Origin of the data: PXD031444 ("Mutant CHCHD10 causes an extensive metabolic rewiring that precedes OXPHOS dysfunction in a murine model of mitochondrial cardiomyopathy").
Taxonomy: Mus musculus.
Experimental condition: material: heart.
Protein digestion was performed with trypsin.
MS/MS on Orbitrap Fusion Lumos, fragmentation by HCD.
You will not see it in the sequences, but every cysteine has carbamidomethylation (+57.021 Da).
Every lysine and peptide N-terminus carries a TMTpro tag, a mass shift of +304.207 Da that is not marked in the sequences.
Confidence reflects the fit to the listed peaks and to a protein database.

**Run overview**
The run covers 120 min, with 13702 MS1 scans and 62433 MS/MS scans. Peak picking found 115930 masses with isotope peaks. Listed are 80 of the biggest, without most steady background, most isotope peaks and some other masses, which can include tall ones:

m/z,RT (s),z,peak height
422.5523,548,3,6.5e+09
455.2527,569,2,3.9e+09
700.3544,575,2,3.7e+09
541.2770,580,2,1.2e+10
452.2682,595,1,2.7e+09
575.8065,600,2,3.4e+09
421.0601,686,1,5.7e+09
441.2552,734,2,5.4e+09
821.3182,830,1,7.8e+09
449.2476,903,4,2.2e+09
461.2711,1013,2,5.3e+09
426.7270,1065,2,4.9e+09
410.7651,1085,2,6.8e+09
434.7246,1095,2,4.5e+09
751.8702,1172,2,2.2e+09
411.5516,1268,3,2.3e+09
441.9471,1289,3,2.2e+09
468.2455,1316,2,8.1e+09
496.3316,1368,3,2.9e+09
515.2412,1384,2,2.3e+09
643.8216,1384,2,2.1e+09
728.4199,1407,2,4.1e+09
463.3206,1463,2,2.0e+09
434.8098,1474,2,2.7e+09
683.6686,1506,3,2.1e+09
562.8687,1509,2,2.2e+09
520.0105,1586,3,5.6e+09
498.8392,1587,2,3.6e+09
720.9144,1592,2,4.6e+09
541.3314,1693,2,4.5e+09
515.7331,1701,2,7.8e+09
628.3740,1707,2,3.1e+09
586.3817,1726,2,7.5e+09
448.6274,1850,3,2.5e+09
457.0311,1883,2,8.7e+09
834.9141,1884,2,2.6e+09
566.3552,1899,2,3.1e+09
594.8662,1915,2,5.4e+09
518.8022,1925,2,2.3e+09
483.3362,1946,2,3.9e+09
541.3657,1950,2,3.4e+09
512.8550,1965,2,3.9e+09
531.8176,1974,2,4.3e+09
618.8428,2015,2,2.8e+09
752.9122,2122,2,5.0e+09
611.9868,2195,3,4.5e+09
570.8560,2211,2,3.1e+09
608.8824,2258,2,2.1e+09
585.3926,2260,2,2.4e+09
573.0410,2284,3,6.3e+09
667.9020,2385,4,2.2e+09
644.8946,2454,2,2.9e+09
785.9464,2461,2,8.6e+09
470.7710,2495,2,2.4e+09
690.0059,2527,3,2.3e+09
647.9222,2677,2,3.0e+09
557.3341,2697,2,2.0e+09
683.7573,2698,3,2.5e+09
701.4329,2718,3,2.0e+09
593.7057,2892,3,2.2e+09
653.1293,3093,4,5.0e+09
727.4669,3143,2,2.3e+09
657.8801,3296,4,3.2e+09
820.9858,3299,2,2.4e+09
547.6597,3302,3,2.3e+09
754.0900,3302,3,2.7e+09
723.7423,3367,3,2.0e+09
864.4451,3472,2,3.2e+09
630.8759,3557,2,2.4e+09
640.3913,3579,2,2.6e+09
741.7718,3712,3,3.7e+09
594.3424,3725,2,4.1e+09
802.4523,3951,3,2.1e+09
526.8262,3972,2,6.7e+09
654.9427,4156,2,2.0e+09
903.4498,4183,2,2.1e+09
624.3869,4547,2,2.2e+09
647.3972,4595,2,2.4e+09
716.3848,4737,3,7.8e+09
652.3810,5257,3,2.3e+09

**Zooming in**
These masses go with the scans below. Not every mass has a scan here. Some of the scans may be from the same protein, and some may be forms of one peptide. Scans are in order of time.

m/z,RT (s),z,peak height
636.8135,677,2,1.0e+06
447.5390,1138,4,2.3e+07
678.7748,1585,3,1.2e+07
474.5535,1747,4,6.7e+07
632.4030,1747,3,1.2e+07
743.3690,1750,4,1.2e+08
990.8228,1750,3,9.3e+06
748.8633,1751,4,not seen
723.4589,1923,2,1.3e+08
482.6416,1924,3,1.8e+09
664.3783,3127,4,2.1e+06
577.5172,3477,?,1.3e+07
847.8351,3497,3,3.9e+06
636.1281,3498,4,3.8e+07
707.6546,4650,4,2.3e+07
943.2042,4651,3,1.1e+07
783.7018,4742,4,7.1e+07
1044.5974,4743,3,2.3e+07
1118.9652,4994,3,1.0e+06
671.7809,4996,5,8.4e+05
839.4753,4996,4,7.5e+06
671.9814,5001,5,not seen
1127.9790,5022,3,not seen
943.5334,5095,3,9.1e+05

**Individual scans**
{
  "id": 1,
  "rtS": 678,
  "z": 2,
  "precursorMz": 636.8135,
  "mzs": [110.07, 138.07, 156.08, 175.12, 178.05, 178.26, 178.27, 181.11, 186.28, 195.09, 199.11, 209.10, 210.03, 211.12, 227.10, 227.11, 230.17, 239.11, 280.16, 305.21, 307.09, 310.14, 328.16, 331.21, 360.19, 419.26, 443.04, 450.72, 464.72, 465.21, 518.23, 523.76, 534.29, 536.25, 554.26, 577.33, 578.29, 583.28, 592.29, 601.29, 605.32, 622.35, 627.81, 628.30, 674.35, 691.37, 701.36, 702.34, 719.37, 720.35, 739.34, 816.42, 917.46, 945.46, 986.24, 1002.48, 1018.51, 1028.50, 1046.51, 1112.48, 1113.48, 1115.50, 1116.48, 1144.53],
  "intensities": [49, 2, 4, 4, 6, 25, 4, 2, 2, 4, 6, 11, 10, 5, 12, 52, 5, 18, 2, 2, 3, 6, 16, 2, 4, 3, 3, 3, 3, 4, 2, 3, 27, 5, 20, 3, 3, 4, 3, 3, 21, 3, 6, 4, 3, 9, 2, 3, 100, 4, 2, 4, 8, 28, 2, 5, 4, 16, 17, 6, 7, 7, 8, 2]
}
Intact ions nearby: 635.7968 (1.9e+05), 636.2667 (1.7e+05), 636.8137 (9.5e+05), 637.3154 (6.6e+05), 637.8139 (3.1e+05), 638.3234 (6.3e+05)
Proposed sequence: NDANPETHA 99%
Protein: Aconitate hydratase, mitochondrial (Aco2, Q99KI0)
Assignments:
y2: 227.11
y3: 328.16
y5: 554.26
y7: 739.34
b1: 419.26
b2: 534.29
b3: 605.32
b4: 719.37
b5: 816.42
b6: 945.46
b7: 1046.51
b8²⁺: 592.29
y2-H2O: 209.10
y5-H2O: 536.25
b4-H2O: 701.36
b4-NH3: 702.34
b7-H2O: 1028.50
b8-H2O²⁺: 583.28
a3: 577.33
a4: 691.37
a6: 917.46
precursor-H2O²⁺: 627.81
precursor-NH3²⁺: 628.30
int. PE-CO: 199.11
int. TH-CO: 211.12
int. PE: 227.10
int. TH: 239.11
int. PETH: 465.21
H immonium: 110.07
cleaved tag: 305.21

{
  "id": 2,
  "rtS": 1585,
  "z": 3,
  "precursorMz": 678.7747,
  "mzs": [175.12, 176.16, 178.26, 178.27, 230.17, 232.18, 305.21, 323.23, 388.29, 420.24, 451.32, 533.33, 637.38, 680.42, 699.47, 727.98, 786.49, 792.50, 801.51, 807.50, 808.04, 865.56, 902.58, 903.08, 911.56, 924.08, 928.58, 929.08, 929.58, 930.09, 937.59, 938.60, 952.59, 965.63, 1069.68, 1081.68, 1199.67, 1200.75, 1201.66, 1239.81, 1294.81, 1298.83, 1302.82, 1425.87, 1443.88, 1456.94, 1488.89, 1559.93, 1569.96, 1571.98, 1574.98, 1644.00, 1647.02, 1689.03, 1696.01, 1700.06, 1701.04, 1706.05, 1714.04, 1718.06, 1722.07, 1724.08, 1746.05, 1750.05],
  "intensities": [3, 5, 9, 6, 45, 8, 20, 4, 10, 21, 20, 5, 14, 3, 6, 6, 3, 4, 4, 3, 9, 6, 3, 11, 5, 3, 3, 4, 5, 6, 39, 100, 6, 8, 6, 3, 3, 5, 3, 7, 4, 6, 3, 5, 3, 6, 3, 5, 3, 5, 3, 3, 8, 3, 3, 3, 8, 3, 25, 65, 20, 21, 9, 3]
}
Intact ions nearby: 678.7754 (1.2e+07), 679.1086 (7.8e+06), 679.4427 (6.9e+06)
Proposed sequence: DIKKGEK 99%
Protein: Aconitate hydratase, mitochondrial (Aco2, Q99KI0)
Assignments:
y1: 451.32
y3: 637.38
y4: 1069.68
y6²⁺: 808.04
b1: 420.24
b2: 533.33
b3: 965.63
b4²⁺: 699.47
b5²⁺: 727.98
b6²⁺: 792.50
cleaved tag: 305.21

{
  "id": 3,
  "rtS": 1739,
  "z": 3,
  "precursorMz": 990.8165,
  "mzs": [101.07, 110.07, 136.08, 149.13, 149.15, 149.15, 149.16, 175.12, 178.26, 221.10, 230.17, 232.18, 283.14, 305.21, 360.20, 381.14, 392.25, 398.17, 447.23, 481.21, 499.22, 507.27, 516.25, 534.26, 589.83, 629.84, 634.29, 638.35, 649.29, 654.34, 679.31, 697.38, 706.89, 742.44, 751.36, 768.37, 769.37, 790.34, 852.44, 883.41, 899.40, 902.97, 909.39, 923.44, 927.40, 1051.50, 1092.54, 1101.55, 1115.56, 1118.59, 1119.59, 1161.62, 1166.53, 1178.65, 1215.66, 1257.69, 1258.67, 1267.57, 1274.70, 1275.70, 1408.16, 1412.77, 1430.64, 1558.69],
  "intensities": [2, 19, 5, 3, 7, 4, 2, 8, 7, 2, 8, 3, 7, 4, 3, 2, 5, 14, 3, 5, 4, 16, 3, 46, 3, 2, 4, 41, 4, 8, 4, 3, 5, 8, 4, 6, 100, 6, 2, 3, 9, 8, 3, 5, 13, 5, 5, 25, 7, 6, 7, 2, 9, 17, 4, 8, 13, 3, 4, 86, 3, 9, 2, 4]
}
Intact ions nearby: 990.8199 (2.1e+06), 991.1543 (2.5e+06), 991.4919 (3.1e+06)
Proposed sequence: SDFDPGQDTYQHPPKDSSGQR 90%
Protein: Aconitate hydratase, mitochondrial (Aco2, Q99KI0)
Assignments:
y1: 175.12
y3: 360.20
y4: 447.23
y5: 534.26
y6: 649.29
y8: 1178.65
y8²⁺: 589.83
y9: 1275.70
y9²⁺: 638.35
y10: 1412.77
y10²⁺: 706.89
y12²⁺: 852.44
y13²⁺: 902.97
y17²⁺: 1101.55
b1: 392.25
b2: 507.27
b3: 654.34
b4: 769.37
b6: 923.44
b7: 1051.50
b8: 1166.53
b9: 1267.57
b10: 1430.64
b11: 1558.69
y5-H2O: 516.25
y8-NH3: 1161.62
y9-H2O: 1257.69
y9-NH3: 1258.67
y9-NH3²⁺: 629.84
y17-H2O²⁺: 1092.54
b4-H2O: 751.36
int. PGQ: 283.14
int. DPGQ: 398.17
int. PGQDT: 499.22
int. PPKD: 742.44
Q immonium: 101.07
H immonium: 110.07
Y immonium: 136.08
cleaved tag: 305.21

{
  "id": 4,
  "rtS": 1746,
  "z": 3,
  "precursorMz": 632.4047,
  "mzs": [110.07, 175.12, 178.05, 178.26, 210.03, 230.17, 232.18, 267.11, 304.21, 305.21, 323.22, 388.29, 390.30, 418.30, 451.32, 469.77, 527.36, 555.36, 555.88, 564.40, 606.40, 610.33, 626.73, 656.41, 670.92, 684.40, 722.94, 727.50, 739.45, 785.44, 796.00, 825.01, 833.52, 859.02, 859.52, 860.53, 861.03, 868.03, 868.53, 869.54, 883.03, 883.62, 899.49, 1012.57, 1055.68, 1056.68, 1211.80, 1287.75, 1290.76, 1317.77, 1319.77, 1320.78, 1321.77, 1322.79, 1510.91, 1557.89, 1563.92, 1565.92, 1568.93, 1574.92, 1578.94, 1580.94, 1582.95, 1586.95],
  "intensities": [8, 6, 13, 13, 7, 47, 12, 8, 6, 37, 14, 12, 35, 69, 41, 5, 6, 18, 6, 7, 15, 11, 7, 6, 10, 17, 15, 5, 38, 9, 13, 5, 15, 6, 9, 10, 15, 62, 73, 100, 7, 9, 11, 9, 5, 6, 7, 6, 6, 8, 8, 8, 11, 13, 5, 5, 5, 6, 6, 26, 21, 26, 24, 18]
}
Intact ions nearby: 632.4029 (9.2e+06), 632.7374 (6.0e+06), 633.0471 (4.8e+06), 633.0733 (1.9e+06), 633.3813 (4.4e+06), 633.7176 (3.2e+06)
Proposed sequence: IHETNLKK 99%
Protein: Aconitate hydratase, mitochondrial (Aco2, Q99KI0)
Assignments:
y1: 451.32
y2: 883.62
y4²⁺: 555.88
y5: 1211.80
y5²⁺: 606.40
y6²⁺: 670.92
y7²⁺: 739.45
b1: 418.30
b2: 555.36
b3: 684.40
b4: 785.44
b5: 899.49
b6: 1012.57
b7²⁺: 722.94
a1: 390.30
a2: 527.36
a3: 656.41
precursor-NH3³⁺: 626.73
H immonium: 110.07
cleaved tag: 305.21

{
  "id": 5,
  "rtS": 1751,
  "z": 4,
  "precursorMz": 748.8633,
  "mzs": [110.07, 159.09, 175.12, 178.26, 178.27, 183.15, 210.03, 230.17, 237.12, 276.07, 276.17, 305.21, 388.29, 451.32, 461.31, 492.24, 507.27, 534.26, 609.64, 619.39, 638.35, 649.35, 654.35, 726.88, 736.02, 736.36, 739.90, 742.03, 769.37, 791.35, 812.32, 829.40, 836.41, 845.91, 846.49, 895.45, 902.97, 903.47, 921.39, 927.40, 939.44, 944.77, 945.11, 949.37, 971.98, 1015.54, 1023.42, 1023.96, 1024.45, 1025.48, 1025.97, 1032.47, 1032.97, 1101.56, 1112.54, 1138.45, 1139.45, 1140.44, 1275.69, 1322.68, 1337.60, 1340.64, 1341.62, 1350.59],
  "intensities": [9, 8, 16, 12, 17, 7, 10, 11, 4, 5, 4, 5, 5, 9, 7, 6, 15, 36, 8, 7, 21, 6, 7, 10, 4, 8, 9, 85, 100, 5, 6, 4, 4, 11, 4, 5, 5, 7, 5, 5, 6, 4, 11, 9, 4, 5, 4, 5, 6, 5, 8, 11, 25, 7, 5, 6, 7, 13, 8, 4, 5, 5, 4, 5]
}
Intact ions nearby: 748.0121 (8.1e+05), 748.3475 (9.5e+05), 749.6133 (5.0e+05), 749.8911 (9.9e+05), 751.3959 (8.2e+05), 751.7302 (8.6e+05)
Proposed sequence: SDFDPGQDTYQHPPKDSSGQR and a sodium ion in place of a proton (+21.982 Da), position not fixed by the fragments 40%
Protein: Aconitate hydratase, mitochondrial (Aco2, Q99KI0), if the peptide is right
Assignments:
y1: 175.12
y5: 534.26
y9: 1275.69
y9²⁺: 638.35
y13²⁺: 902.97
y17²⁺: 1112.54
y17³⁺: 742.03
y19³⁺: 829.40
b2: 507.27
b3: 654.35
b4: 769.37
H immonium: 110.07
cleaved tag: 305.21
y13²⁺ M+1: 903.47

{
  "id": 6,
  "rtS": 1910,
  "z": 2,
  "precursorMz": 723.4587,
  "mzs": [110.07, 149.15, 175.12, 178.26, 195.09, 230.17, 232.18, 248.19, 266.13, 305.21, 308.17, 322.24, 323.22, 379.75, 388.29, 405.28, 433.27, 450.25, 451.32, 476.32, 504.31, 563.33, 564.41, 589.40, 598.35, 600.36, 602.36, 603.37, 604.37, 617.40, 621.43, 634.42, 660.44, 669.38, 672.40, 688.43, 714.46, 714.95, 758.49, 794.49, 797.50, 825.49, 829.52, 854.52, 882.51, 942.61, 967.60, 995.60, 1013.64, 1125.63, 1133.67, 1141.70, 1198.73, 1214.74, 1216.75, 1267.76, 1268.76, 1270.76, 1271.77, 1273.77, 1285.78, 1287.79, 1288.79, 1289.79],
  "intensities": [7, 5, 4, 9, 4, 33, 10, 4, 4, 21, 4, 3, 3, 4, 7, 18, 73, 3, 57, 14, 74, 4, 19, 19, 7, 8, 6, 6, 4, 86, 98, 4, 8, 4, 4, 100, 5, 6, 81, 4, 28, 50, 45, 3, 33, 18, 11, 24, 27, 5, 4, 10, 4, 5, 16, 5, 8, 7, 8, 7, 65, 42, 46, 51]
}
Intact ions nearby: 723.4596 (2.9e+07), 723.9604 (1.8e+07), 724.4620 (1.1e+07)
Proposed sequence: QALAHGLK 99%
Protein: Aconitate hydratase, mitochondrial (Aco2, Q99KI0)
Assignments:
y1: 451.32
y2: 564.41
y3: 621.43
y4: 758.49
y4²⁺: 379.75
y5: 829.52
y6: 942.61
y7: 1013.64
b1: 433.27
b2: 504.31
b3: 617.40
b4: 688.43
b5: 825.49
b6: 882.51
b7: 995.60
a1: 405.28
a2: 476.32
a3: 589.40
a4: 660.44
a5: 797.50
a6: 854.52
a7: 967.60
precursor-H2O²⁺: 714.46
precursor-NH3²⁺: 714.95
int. HG: 195.09
int. AHG: 266.13
int. HGL: 308.17
H immonium: 110.07
cleaved tag: 305.21

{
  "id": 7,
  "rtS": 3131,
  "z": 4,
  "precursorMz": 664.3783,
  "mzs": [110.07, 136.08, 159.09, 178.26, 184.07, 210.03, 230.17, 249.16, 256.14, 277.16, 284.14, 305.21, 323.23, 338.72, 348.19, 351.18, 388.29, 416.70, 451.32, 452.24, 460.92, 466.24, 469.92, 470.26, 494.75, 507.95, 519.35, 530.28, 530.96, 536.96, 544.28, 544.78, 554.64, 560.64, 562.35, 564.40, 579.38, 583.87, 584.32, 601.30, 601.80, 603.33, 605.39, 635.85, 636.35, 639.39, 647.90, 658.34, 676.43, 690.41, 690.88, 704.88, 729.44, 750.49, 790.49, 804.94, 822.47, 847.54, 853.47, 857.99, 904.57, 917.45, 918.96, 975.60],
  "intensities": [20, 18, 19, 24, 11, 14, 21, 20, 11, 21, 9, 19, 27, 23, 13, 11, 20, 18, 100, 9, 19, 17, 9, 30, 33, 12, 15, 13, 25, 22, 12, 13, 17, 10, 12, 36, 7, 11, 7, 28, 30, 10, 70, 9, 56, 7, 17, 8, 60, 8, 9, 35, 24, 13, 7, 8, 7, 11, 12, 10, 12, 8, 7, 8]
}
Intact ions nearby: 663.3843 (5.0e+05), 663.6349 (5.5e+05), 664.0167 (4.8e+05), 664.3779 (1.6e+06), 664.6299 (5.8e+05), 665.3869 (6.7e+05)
Proposed sequence: GKCTTDHISAAGPWLK 99%
Protein: Aconitate hydratase, mitochondrial (Aco2, Q99KI0)
Assignments:
y1: 451.32
y2: 564.40
y3: 750.49
y4: 847.54
y6: 975.60
b6²⁺: 636.35
b7²⁺: 704.88
b7³⁺: 470.26
b8³⁺: 507.95
b9²⁺: 804.94
b9³⁺: 536.96
b10³⁺: 560.64
b11³⁺: 584.32
b12³⁺: 603.33
H immonium: 110.07
W immonium: 159.09
cleaved tag: 305.21

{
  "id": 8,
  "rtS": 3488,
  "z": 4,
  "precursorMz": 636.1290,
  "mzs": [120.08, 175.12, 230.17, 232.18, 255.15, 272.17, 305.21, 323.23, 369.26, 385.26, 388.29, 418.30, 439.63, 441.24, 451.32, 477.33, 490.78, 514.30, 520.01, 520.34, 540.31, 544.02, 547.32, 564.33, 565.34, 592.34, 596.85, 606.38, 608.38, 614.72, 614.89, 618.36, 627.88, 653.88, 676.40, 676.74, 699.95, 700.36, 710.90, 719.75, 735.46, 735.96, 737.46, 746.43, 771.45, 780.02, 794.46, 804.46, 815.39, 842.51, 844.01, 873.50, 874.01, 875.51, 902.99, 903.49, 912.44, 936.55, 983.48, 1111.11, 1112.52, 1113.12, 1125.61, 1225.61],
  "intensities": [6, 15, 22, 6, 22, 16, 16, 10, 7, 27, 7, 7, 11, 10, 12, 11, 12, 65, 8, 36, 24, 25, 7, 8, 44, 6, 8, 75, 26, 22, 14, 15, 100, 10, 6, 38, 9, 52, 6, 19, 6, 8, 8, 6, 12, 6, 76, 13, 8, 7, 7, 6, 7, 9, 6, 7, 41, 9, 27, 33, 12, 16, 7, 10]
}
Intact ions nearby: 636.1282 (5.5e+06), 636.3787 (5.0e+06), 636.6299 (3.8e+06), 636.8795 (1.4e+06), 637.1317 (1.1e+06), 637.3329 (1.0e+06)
Proposed sequence: KFKLEAPDADELPR 99%
Protein: Aconitate hydratase, mitochondrial (Aco2, Q99KI0)
Assignments:
y1: 175.12
y2: 272.17
y3: 385.26
y4: 514.30
y6: 700.36
y7: 815.39
y8: 912.44
y9: 983.48
y10: 1112.52
y11: 1225.61
y13²⁺: 902.99
b1²⁺: 369.26
b3³⁺: 439.63
b4³⁺: 477.33
b5²⁺: 780.02
b5³⁺: 520.34
b6³⁺: 544.02
b8³⁺: 614.72
b10³⁺: 676.74
b11³⁺: 719.75
y2-NH3: 255.15
F immonium: 120.08
cleaved tag: 305.21
y13²⁺ M+1: 903.49

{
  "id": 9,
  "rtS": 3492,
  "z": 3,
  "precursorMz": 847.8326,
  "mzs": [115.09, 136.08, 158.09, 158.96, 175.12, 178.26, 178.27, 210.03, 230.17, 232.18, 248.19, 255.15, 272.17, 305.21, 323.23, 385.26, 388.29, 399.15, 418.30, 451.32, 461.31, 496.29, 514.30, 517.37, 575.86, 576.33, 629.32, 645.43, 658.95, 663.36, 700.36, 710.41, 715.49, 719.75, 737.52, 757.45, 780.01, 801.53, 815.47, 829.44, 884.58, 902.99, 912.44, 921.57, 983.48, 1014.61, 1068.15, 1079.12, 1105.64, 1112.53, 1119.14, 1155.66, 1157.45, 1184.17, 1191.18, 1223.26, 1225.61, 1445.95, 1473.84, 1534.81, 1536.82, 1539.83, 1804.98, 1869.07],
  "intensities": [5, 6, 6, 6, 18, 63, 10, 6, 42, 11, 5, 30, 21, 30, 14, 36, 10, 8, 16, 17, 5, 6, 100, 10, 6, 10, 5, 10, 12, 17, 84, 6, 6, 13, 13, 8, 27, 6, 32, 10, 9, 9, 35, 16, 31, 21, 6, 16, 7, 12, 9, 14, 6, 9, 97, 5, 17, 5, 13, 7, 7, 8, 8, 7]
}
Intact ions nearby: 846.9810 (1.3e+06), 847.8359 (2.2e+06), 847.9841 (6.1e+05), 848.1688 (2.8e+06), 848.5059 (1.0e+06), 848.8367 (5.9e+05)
Same neutral mass as scan 8, in a different charge state and at about the same time. Recurring here: that scan's y3, y4, y6, y8, y9, y10, y11 and y13²⁺.
Proposed sequence: KFKLEAPDADELPR 99%
Protein: Aconitate hydratase, mitochondrial (Aco2, Q99KI0)
Assignments:
y1: 175.12
y2: 272.17
y3: 385.26
y4: 514.30
y5: 629.32
y6: 700.36
y8: 912.44
y9: 983.48
y10: 1112.53
y11: 1225.61
y13: 1804.98
y13²⁺: 902.99
b1: 737.52
b2: 884.58
b3²⁺: 658.95
b4²⁺: 715.49
b5²⁺: 780.01
b8²⁺: 921.57
b10²⁺: 1014.61
b11²⁺: 1079.12
y1-NH3: 158.09
y2-NH3: 255.15
y4-H2O: 496.29
int. PDAD: 399.15
cleaved tag: 305.21

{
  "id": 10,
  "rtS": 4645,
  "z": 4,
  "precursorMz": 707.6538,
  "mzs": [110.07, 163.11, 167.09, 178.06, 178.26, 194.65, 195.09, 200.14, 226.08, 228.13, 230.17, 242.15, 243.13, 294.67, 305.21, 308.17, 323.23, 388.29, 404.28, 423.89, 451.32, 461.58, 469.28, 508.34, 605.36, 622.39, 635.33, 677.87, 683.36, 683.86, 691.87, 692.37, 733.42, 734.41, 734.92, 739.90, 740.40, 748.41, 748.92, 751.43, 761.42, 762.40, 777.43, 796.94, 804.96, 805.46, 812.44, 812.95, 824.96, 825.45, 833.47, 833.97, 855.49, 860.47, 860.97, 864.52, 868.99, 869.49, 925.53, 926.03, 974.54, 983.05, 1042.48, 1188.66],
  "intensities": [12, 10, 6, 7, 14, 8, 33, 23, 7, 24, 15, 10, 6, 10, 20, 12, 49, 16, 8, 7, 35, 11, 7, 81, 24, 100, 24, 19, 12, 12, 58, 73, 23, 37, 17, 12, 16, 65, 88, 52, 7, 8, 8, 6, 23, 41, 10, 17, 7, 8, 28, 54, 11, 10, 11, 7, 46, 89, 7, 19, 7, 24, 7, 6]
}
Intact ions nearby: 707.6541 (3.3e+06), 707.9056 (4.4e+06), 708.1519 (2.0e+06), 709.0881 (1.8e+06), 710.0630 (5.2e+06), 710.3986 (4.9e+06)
Proposed sequence: GHLDNISNNLLIGAINIENGK 99%
Protein: Aconitate hydratase, mitochondrial (Aco2, Q99KI0)
Assignments:
y1: 451.32
y2: 508.34
y3: 622.39
y4: 751.43
y5: 864.52
b9²⁺: 635.33
b10²⁺: 691.87
b11²⁺: 748.41
b12²⁺: 804.96
b13²⁺: 833.47
b14²⁺: 868.99
b15²⁺: 925.53
y3-NH3: 605.36
y4-H2O: 733.42
y4-NH3: 734.41
b10-NH3²⁺: 683.36
b11-NH3²⁺: 739.90
b13-NH3²⁺: 824.96
b14-NH3²⁺: 860.47
int. NI-CO: 200.14
int. NI: 228.13
int. IGA: 242.15
int. IE: 243.13
H immonium: 110.07
cleaved tag: 305.21
b10-NH3²⁺ M+1: 683.86
b10²⁺ M+1: 692.37
b11-NH3²⁺ M+1: 740.40
b11²⁺ M+1: 748.92
b12²⁺ M+1: 805.46
b13²⁺ M+1: 833.97
b14-NH3²⁺ M+1: 860.97
b14²⁺ M+1: 869.49

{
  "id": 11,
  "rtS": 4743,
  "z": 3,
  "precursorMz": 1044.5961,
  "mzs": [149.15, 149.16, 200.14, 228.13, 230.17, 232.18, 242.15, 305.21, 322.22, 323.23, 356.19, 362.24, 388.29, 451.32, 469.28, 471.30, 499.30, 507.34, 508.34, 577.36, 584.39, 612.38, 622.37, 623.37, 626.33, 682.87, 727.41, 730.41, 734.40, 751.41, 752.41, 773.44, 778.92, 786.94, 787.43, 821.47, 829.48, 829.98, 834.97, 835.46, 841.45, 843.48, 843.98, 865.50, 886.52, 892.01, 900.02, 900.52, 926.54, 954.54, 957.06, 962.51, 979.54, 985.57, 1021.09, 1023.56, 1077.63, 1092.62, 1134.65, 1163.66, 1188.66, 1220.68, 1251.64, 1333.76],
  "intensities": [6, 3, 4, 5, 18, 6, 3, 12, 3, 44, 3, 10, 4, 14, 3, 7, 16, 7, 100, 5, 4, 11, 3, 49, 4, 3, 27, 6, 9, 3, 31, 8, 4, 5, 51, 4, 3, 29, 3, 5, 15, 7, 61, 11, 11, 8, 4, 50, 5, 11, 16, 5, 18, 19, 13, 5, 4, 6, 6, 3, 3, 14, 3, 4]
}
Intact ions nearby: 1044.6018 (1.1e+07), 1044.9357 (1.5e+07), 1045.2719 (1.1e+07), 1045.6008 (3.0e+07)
Proposed sequence: FRGHLDNISNNLLIGAINIEN[Deamidated]GK 90%
Protein: Aconitate hydratase, mitochondrial (Aco2, Q99KI0)
Assignments:
y1: 451.32
y2: 508.34
y3: 623.37
y4: 752.41
y5: 865.50
y6: 979.54
y7: 1092.62
y8: 1163.66
y9: 1220.68
y10: 1333.76
y4-H2O: 734.40
y6-NH3: 962.51
y16-H2O²⁺: 985.57
int. IGA: 242.15
int. GAIN: 356.19
cleaved tag: 305.21

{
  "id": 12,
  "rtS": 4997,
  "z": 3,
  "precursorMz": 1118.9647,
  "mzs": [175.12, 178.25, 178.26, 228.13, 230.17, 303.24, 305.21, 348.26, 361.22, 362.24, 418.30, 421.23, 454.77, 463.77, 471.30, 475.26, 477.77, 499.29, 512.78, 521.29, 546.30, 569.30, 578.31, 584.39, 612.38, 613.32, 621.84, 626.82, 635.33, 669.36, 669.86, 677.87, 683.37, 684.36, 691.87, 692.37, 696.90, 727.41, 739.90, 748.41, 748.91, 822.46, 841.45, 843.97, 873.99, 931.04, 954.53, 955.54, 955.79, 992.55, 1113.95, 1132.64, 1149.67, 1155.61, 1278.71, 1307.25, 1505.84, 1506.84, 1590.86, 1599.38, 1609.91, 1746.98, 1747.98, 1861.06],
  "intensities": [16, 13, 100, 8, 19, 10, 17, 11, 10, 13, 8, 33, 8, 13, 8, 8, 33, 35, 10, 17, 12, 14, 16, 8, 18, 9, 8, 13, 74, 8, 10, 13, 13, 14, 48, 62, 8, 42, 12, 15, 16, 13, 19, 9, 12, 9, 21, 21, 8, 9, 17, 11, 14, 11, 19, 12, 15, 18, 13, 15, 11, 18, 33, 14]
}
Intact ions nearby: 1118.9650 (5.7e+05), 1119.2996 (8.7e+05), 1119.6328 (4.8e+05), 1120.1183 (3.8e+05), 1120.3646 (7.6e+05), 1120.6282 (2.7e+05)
Against scan 10, the neutral mass is about 527.29 Da heavier. Recurring here: scan 10's b9²⁺, b10²⁺ and b11²⁺. Shifted by that mass: scan 10's y3 to 1149.67 (y8 here), y4 to 1278.71 (y9 here).
Proposed sequence: GHLDNISNNLLIGAINIENGKANSVR 99%
Protein: Aconitate hydratase, mitochondrial (Aco2, Q99KI0)
Assignments:
y1: 175.12
y3: 361.22
y4: 475.26
y5: 546.30
y8: 1149.67
y9: 1278.71
y11: 1505.84
y14: 1746.98
y14²⁺: 873.99
b1: 362.24
b2: 499.29
b3: 612.38
b4: 727.41
b5: 841.45
b5²⁺: 421.23
b6: 954.53
b6²⁺: 477.77
b7²⁺: 521.29
b8: 1155.61
b8²⁺: 578.31
b9²⁺: 635.33
b10²⁺: 691.87
b11²⁺: 748.41
y8-NH3: 1132.64
b8-H2O²⁺: 569.30
b9-NH3²⁺: 626.82
b10-NH3²⁺: 683.37
b11-NH3²⁺: 739.90
a2: 471.30
a3: 584.39
int. NI: 228.13
cleaved tag: 305.21
b10²⁺ M+1: 692.37
b11²⁺ M+1: 748.91
b6 M+1: 955.54
y11 M+1: 1506.84
y14 M+1: 1747.98

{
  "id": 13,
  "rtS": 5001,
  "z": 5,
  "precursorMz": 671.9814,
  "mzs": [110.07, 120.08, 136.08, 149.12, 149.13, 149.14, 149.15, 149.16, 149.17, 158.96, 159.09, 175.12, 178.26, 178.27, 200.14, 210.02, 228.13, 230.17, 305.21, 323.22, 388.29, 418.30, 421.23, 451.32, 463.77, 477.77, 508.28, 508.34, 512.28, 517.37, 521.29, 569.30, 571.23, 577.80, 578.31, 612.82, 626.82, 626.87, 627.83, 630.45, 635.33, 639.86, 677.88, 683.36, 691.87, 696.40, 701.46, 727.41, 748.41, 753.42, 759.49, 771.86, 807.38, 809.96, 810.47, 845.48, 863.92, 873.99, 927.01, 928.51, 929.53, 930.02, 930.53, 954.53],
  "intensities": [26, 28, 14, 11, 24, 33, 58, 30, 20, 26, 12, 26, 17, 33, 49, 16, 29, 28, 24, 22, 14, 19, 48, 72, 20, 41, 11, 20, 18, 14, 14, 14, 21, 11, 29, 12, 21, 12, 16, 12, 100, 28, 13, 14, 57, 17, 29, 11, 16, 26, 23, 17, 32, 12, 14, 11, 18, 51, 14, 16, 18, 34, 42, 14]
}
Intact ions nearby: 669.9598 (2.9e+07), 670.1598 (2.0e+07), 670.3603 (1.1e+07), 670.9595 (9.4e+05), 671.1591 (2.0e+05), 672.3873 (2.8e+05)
Proposed sequence: GHLDNISNNLLIGAINIENGKANSVR selected as M+1 99%
Protein: Aconitate hydratase, mitochondrial (Aco2, Q99KI0)
Assignments:
y1: 175.12
y9²⁺: 639.86
y10²⁺: 696.40
y11²⁺: 753.42
y12²⁺: 809.96
y13²⁺: 845.48
y14²⁺: 873.99
y15²⁺: 930.53
b4: 727.41
b5²⁺: 421.23
b6: 954.53
b6²⁺: 477.77
b7²⁺: 521.29
b8²⁺: 578.31
b9²⁺: 635.33
b10²⁺: 691.87
b11²⁺: 748.41
b7-H2O²⁺: 512.28
b8-H2O²⁺: 569.30
b9-NH3²⁺: 626.82
b10-NH3²⁺: 683.36
H immonium: 110.07
cleaved tag: 305.21
y12²⁺ M+1: 810.47

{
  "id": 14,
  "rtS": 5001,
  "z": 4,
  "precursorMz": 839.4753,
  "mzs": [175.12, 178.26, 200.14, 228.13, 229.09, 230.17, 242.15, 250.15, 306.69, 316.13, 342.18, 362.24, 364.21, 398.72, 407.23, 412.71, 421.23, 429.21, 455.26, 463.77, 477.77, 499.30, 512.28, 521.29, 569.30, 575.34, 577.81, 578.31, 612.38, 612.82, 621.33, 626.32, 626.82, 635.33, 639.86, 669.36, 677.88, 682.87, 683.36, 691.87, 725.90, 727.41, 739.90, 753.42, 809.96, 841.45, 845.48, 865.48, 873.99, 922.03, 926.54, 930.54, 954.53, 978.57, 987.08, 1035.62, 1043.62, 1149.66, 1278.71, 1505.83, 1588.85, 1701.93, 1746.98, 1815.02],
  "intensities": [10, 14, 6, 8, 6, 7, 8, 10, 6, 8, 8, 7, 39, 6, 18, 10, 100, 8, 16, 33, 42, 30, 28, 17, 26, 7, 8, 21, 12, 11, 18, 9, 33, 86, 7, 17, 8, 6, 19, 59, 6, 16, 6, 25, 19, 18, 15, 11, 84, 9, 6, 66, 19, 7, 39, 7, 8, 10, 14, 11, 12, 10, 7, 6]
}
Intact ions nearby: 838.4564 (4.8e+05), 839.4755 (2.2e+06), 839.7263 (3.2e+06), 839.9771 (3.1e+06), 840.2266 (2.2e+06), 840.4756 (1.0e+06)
Same neutral mass as scan 12, in a different charge state and at about the same time. Shared peaks include that scan's b9²⁺, b10²⁺, y1, y8, y9, y11, y14 and y14²⁺.
Proposed sequence: GHLDNISNNLLIGAINIENGKANSVR 99%
Protein: Aconitate hydratase, mitochondrial (Aco2, Q99KI0)
Assignments:
y1: 175.12
y7: 1035.62
y8: 1149.66
y8²⁺: 575.34
y9: 1278.71
y9²⁺: 639.86
y11: 1505.83
y11²⁺: 753.42
y12²⁺: 809.96
y13²⁺: 845.48
y14: 1746.98
y14²⁺: 873.99
y15²⁺: 930.54
y16²⁺: 987.08
y17²⁺: 1043.62
b1: 362.24
b2: 499.30
b2²⁺: 250.15
b3: 612.38
b3²⁺: 306.69
b4: 727.41
b4²⁺: 364.21
b5: 841.45
b5²⁺: 421.23
b6: 954.53
b6²⁺: 477.77
b7²⁺: 521.29
b8²⁺: 578.31
b9²⁺: 635.33
b10²⁺: 691.87
y14-NH3²⁺: 865.48
y15-NH3²⁺: 922.03
y16-NH3²⁺: 978.57
b5-NH3²⁺: 412.71
b7-H2O²⁺: 512.28
b8-H2O²⁺: 569.30
b9-H2O²⁺: 626.32
b9-NH3²⁺: 626.82
b10-H2O²⁺: 682.87
b10-NH3²⁺: 683.36
b11-NH3²⁺: 739.90
a6: 926.54
int. NI-CO: 200.14
int. NI: 228.13
int. NN: 229.09
int. IGA: 242.15
int. SNN: 316.13
int. NNL: 342.18
int. NISN: 429.21
int. NNLL: 455.26

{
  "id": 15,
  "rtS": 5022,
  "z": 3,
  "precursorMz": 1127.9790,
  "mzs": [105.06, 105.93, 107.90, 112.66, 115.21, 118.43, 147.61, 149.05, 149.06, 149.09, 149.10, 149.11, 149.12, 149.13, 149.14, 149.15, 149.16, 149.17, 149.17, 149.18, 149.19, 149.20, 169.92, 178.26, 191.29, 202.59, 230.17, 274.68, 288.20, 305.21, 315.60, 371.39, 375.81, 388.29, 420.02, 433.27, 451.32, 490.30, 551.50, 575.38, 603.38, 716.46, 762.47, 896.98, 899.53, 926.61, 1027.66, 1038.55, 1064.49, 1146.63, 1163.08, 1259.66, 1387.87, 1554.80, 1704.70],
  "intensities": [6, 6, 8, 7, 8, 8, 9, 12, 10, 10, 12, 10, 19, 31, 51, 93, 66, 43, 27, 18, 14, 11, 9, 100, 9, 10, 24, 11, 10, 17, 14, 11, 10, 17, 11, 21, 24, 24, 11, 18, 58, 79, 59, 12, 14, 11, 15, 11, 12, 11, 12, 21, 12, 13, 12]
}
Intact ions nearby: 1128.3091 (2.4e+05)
Proposed sequence: QGLLPLTFADPSDYNKIHPVDK selected as M+1 90%
Protein: Aconitate hydratase, mitochondrial (Aco2, Q99KI0)
Assignments:
y1: 451.32
y4: 762.47
y5: 899.53
b1: 433.27
b2: 490.30
b3: 603.38
b4: 716.46
b6: 926.61
b7: 1027.66
a3: 575.38
cleaved tag: 305.21

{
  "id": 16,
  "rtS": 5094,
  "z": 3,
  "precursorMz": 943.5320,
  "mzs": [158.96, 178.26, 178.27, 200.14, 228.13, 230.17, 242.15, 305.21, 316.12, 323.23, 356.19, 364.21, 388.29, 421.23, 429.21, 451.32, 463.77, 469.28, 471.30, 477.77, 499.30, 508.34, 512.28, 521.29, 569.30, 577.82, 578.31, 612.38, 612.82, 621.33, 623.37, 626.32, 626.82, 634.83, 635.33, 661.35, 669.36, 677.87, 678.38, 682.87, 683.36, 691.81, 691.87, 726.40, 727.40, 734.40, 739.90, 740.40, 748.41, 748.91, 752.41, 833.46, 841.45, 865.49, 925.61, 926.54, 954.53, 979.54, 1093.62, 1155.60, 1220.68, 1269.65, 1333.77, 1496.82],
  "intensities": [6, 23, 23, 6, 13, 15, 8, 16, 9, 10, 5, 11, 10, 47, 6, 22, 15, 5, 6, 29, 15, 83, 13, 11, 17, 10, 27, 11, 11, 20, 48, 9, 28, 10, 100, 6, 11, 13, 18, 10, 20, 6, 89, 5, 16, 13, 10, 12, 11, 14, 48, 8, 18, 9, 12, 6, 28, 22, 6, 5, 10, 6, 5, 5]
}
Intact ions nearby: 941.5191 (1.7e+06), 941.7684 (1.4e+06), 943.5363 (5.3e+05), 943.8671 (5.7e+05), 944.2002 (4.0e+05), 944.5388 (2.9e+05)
Relative to scan 10, the neutral mass is about 0.99 Da heavier. The peaks in common include that scan's b9²⁺, b10²⁺, b11²⁺, b13²⁺, y1 and y2. Shifted by that mass: that scan's y3 to 623.37, y4 to 752.41, y5 to 865.49.
Proposed sequence: GHLDNISNNLLIGAINIEN[Deamidated]GK 99%
Protein: Aconitate hydratase, mitochondrial (Aco2, Q99KI0)
Assignments:
y1: 451.32
y2: 508.34
y3: 623.37
y4: 752.41
y5: 865.49
y6: 979.54
y9: 1220.68
y10: 1333.77
b2: 499.30
b3: 612.38
b4: 727.40
b4²⁺: 364.21
b5: 841.45
b5²⁺: 421.23
b6: 954.53
b6²⁺: 477.77
b7²⁺: 521.29
b8: 1155.60
b8²⁺: 578.31
b9: 1269.65
b9²⁺: 635.33
b10²⁺: 691.87
b11²⁺: 748.41
b13²⁺: 833.46
y4-H2O: 734.40
b7-H2O²⁺: 512.28
b8-H2O²⁺: 569.30
b9-H2O²⁺: 626.32
b9-NH3²⁺: 626.82
b10-H2O²⁺: 682.87
b10-NH3²⁺: 683.36
b11-NH3²⁺: 739.90
a2: 471.30
a6: 926.54
int. NI-CO: 200.14
int. NI: 228.13
int. IGA: 242.15
int. SNN: 316.12
int. GAIN: 356.19
int. NISN: 429.21
cleaved tag: 305.21
b11-NH3²⁺ M+1: 740.40
b11²⁺ M+1: 748.91

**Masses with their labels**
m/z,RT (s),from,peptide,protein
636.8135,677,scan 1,NDANPETHA,Aco2
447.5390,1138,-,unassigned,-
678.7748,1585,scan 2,DIKKGEK,Aco2
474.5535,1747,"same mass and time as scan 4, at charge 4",IHETNLKK,Aco2
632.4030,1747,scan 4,IHETNLKK,Aco2
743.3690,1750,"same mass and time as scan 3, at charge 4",SDFDPGQDTYQHPPKDSSGQR,Aco2
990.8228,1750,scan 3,SDFDPGQDTYQHPPKDSSGQR,Aco2
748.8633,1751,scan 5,"SDFDPGQDTYQHPPKDSSGQR, carrying a sodium ion in place of a proton (+21.982 Da) at an undetermined site (only a guess)","Aco2, if the peptide is right"
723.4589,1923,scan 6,QALAHGLK,Aco2
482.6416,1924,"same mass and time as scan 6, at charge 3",QALAHGLK,Aco2
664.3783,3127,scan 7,GKCTTDHISAAGPWLK,Aco2
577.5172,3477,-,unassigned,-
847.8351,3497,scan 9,KFKLEAPDADELPR,Aco2
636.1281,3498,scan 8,KFKLEAPDADELPR,Aco2
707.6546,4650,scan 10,GHLDNISNNLLIGAINIENGK,Aco2
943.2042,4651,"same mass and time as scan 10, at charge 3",GHLDNISNNLLIGAINIENGK,Aco2
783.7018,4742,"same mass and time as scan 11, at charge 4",FRGHLDNISNNLLIGAINIEN[Deamidated]GK,Aco2
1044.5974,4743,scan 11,FRGHLDNISNNLLIGAINIEN[Deamidated]GK,Aco2
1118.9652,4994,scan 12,GHLDNISNNLLIGAINIENGKANSVR,Aco2
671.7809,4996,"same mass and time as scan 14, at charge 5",GHLDNISNNLLIGAINIENGKANSVR,Aco2
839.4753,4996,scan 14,GHLDNISNNLLIGAINIENGKANSVR,Aco2
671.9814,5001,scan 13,GHLDNISNNLLIGAINIENGKANSVR selected as M+1,Aco2
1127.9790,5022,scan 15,QGLLPLTFADPSDYNKIHPVDK selected as M+1,Aco2
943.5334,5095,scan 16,GHLDNISNNLLIGAINIEN[Deamidated]GK,Aco2

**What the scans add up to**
- Scans 1, 2, 3, 4, 6, 7, 8, 9, 10, 11, 12, 13, 14, 15 and 16: 11 peptides of Aconitate hydratase, mitochondrial (Aco2, Q99KI0). These scans cover residues 402-409, 459-465, 480-488, 521-555, 590-633 and 694-723 of its 780 residues. Scan 5 may belong here too.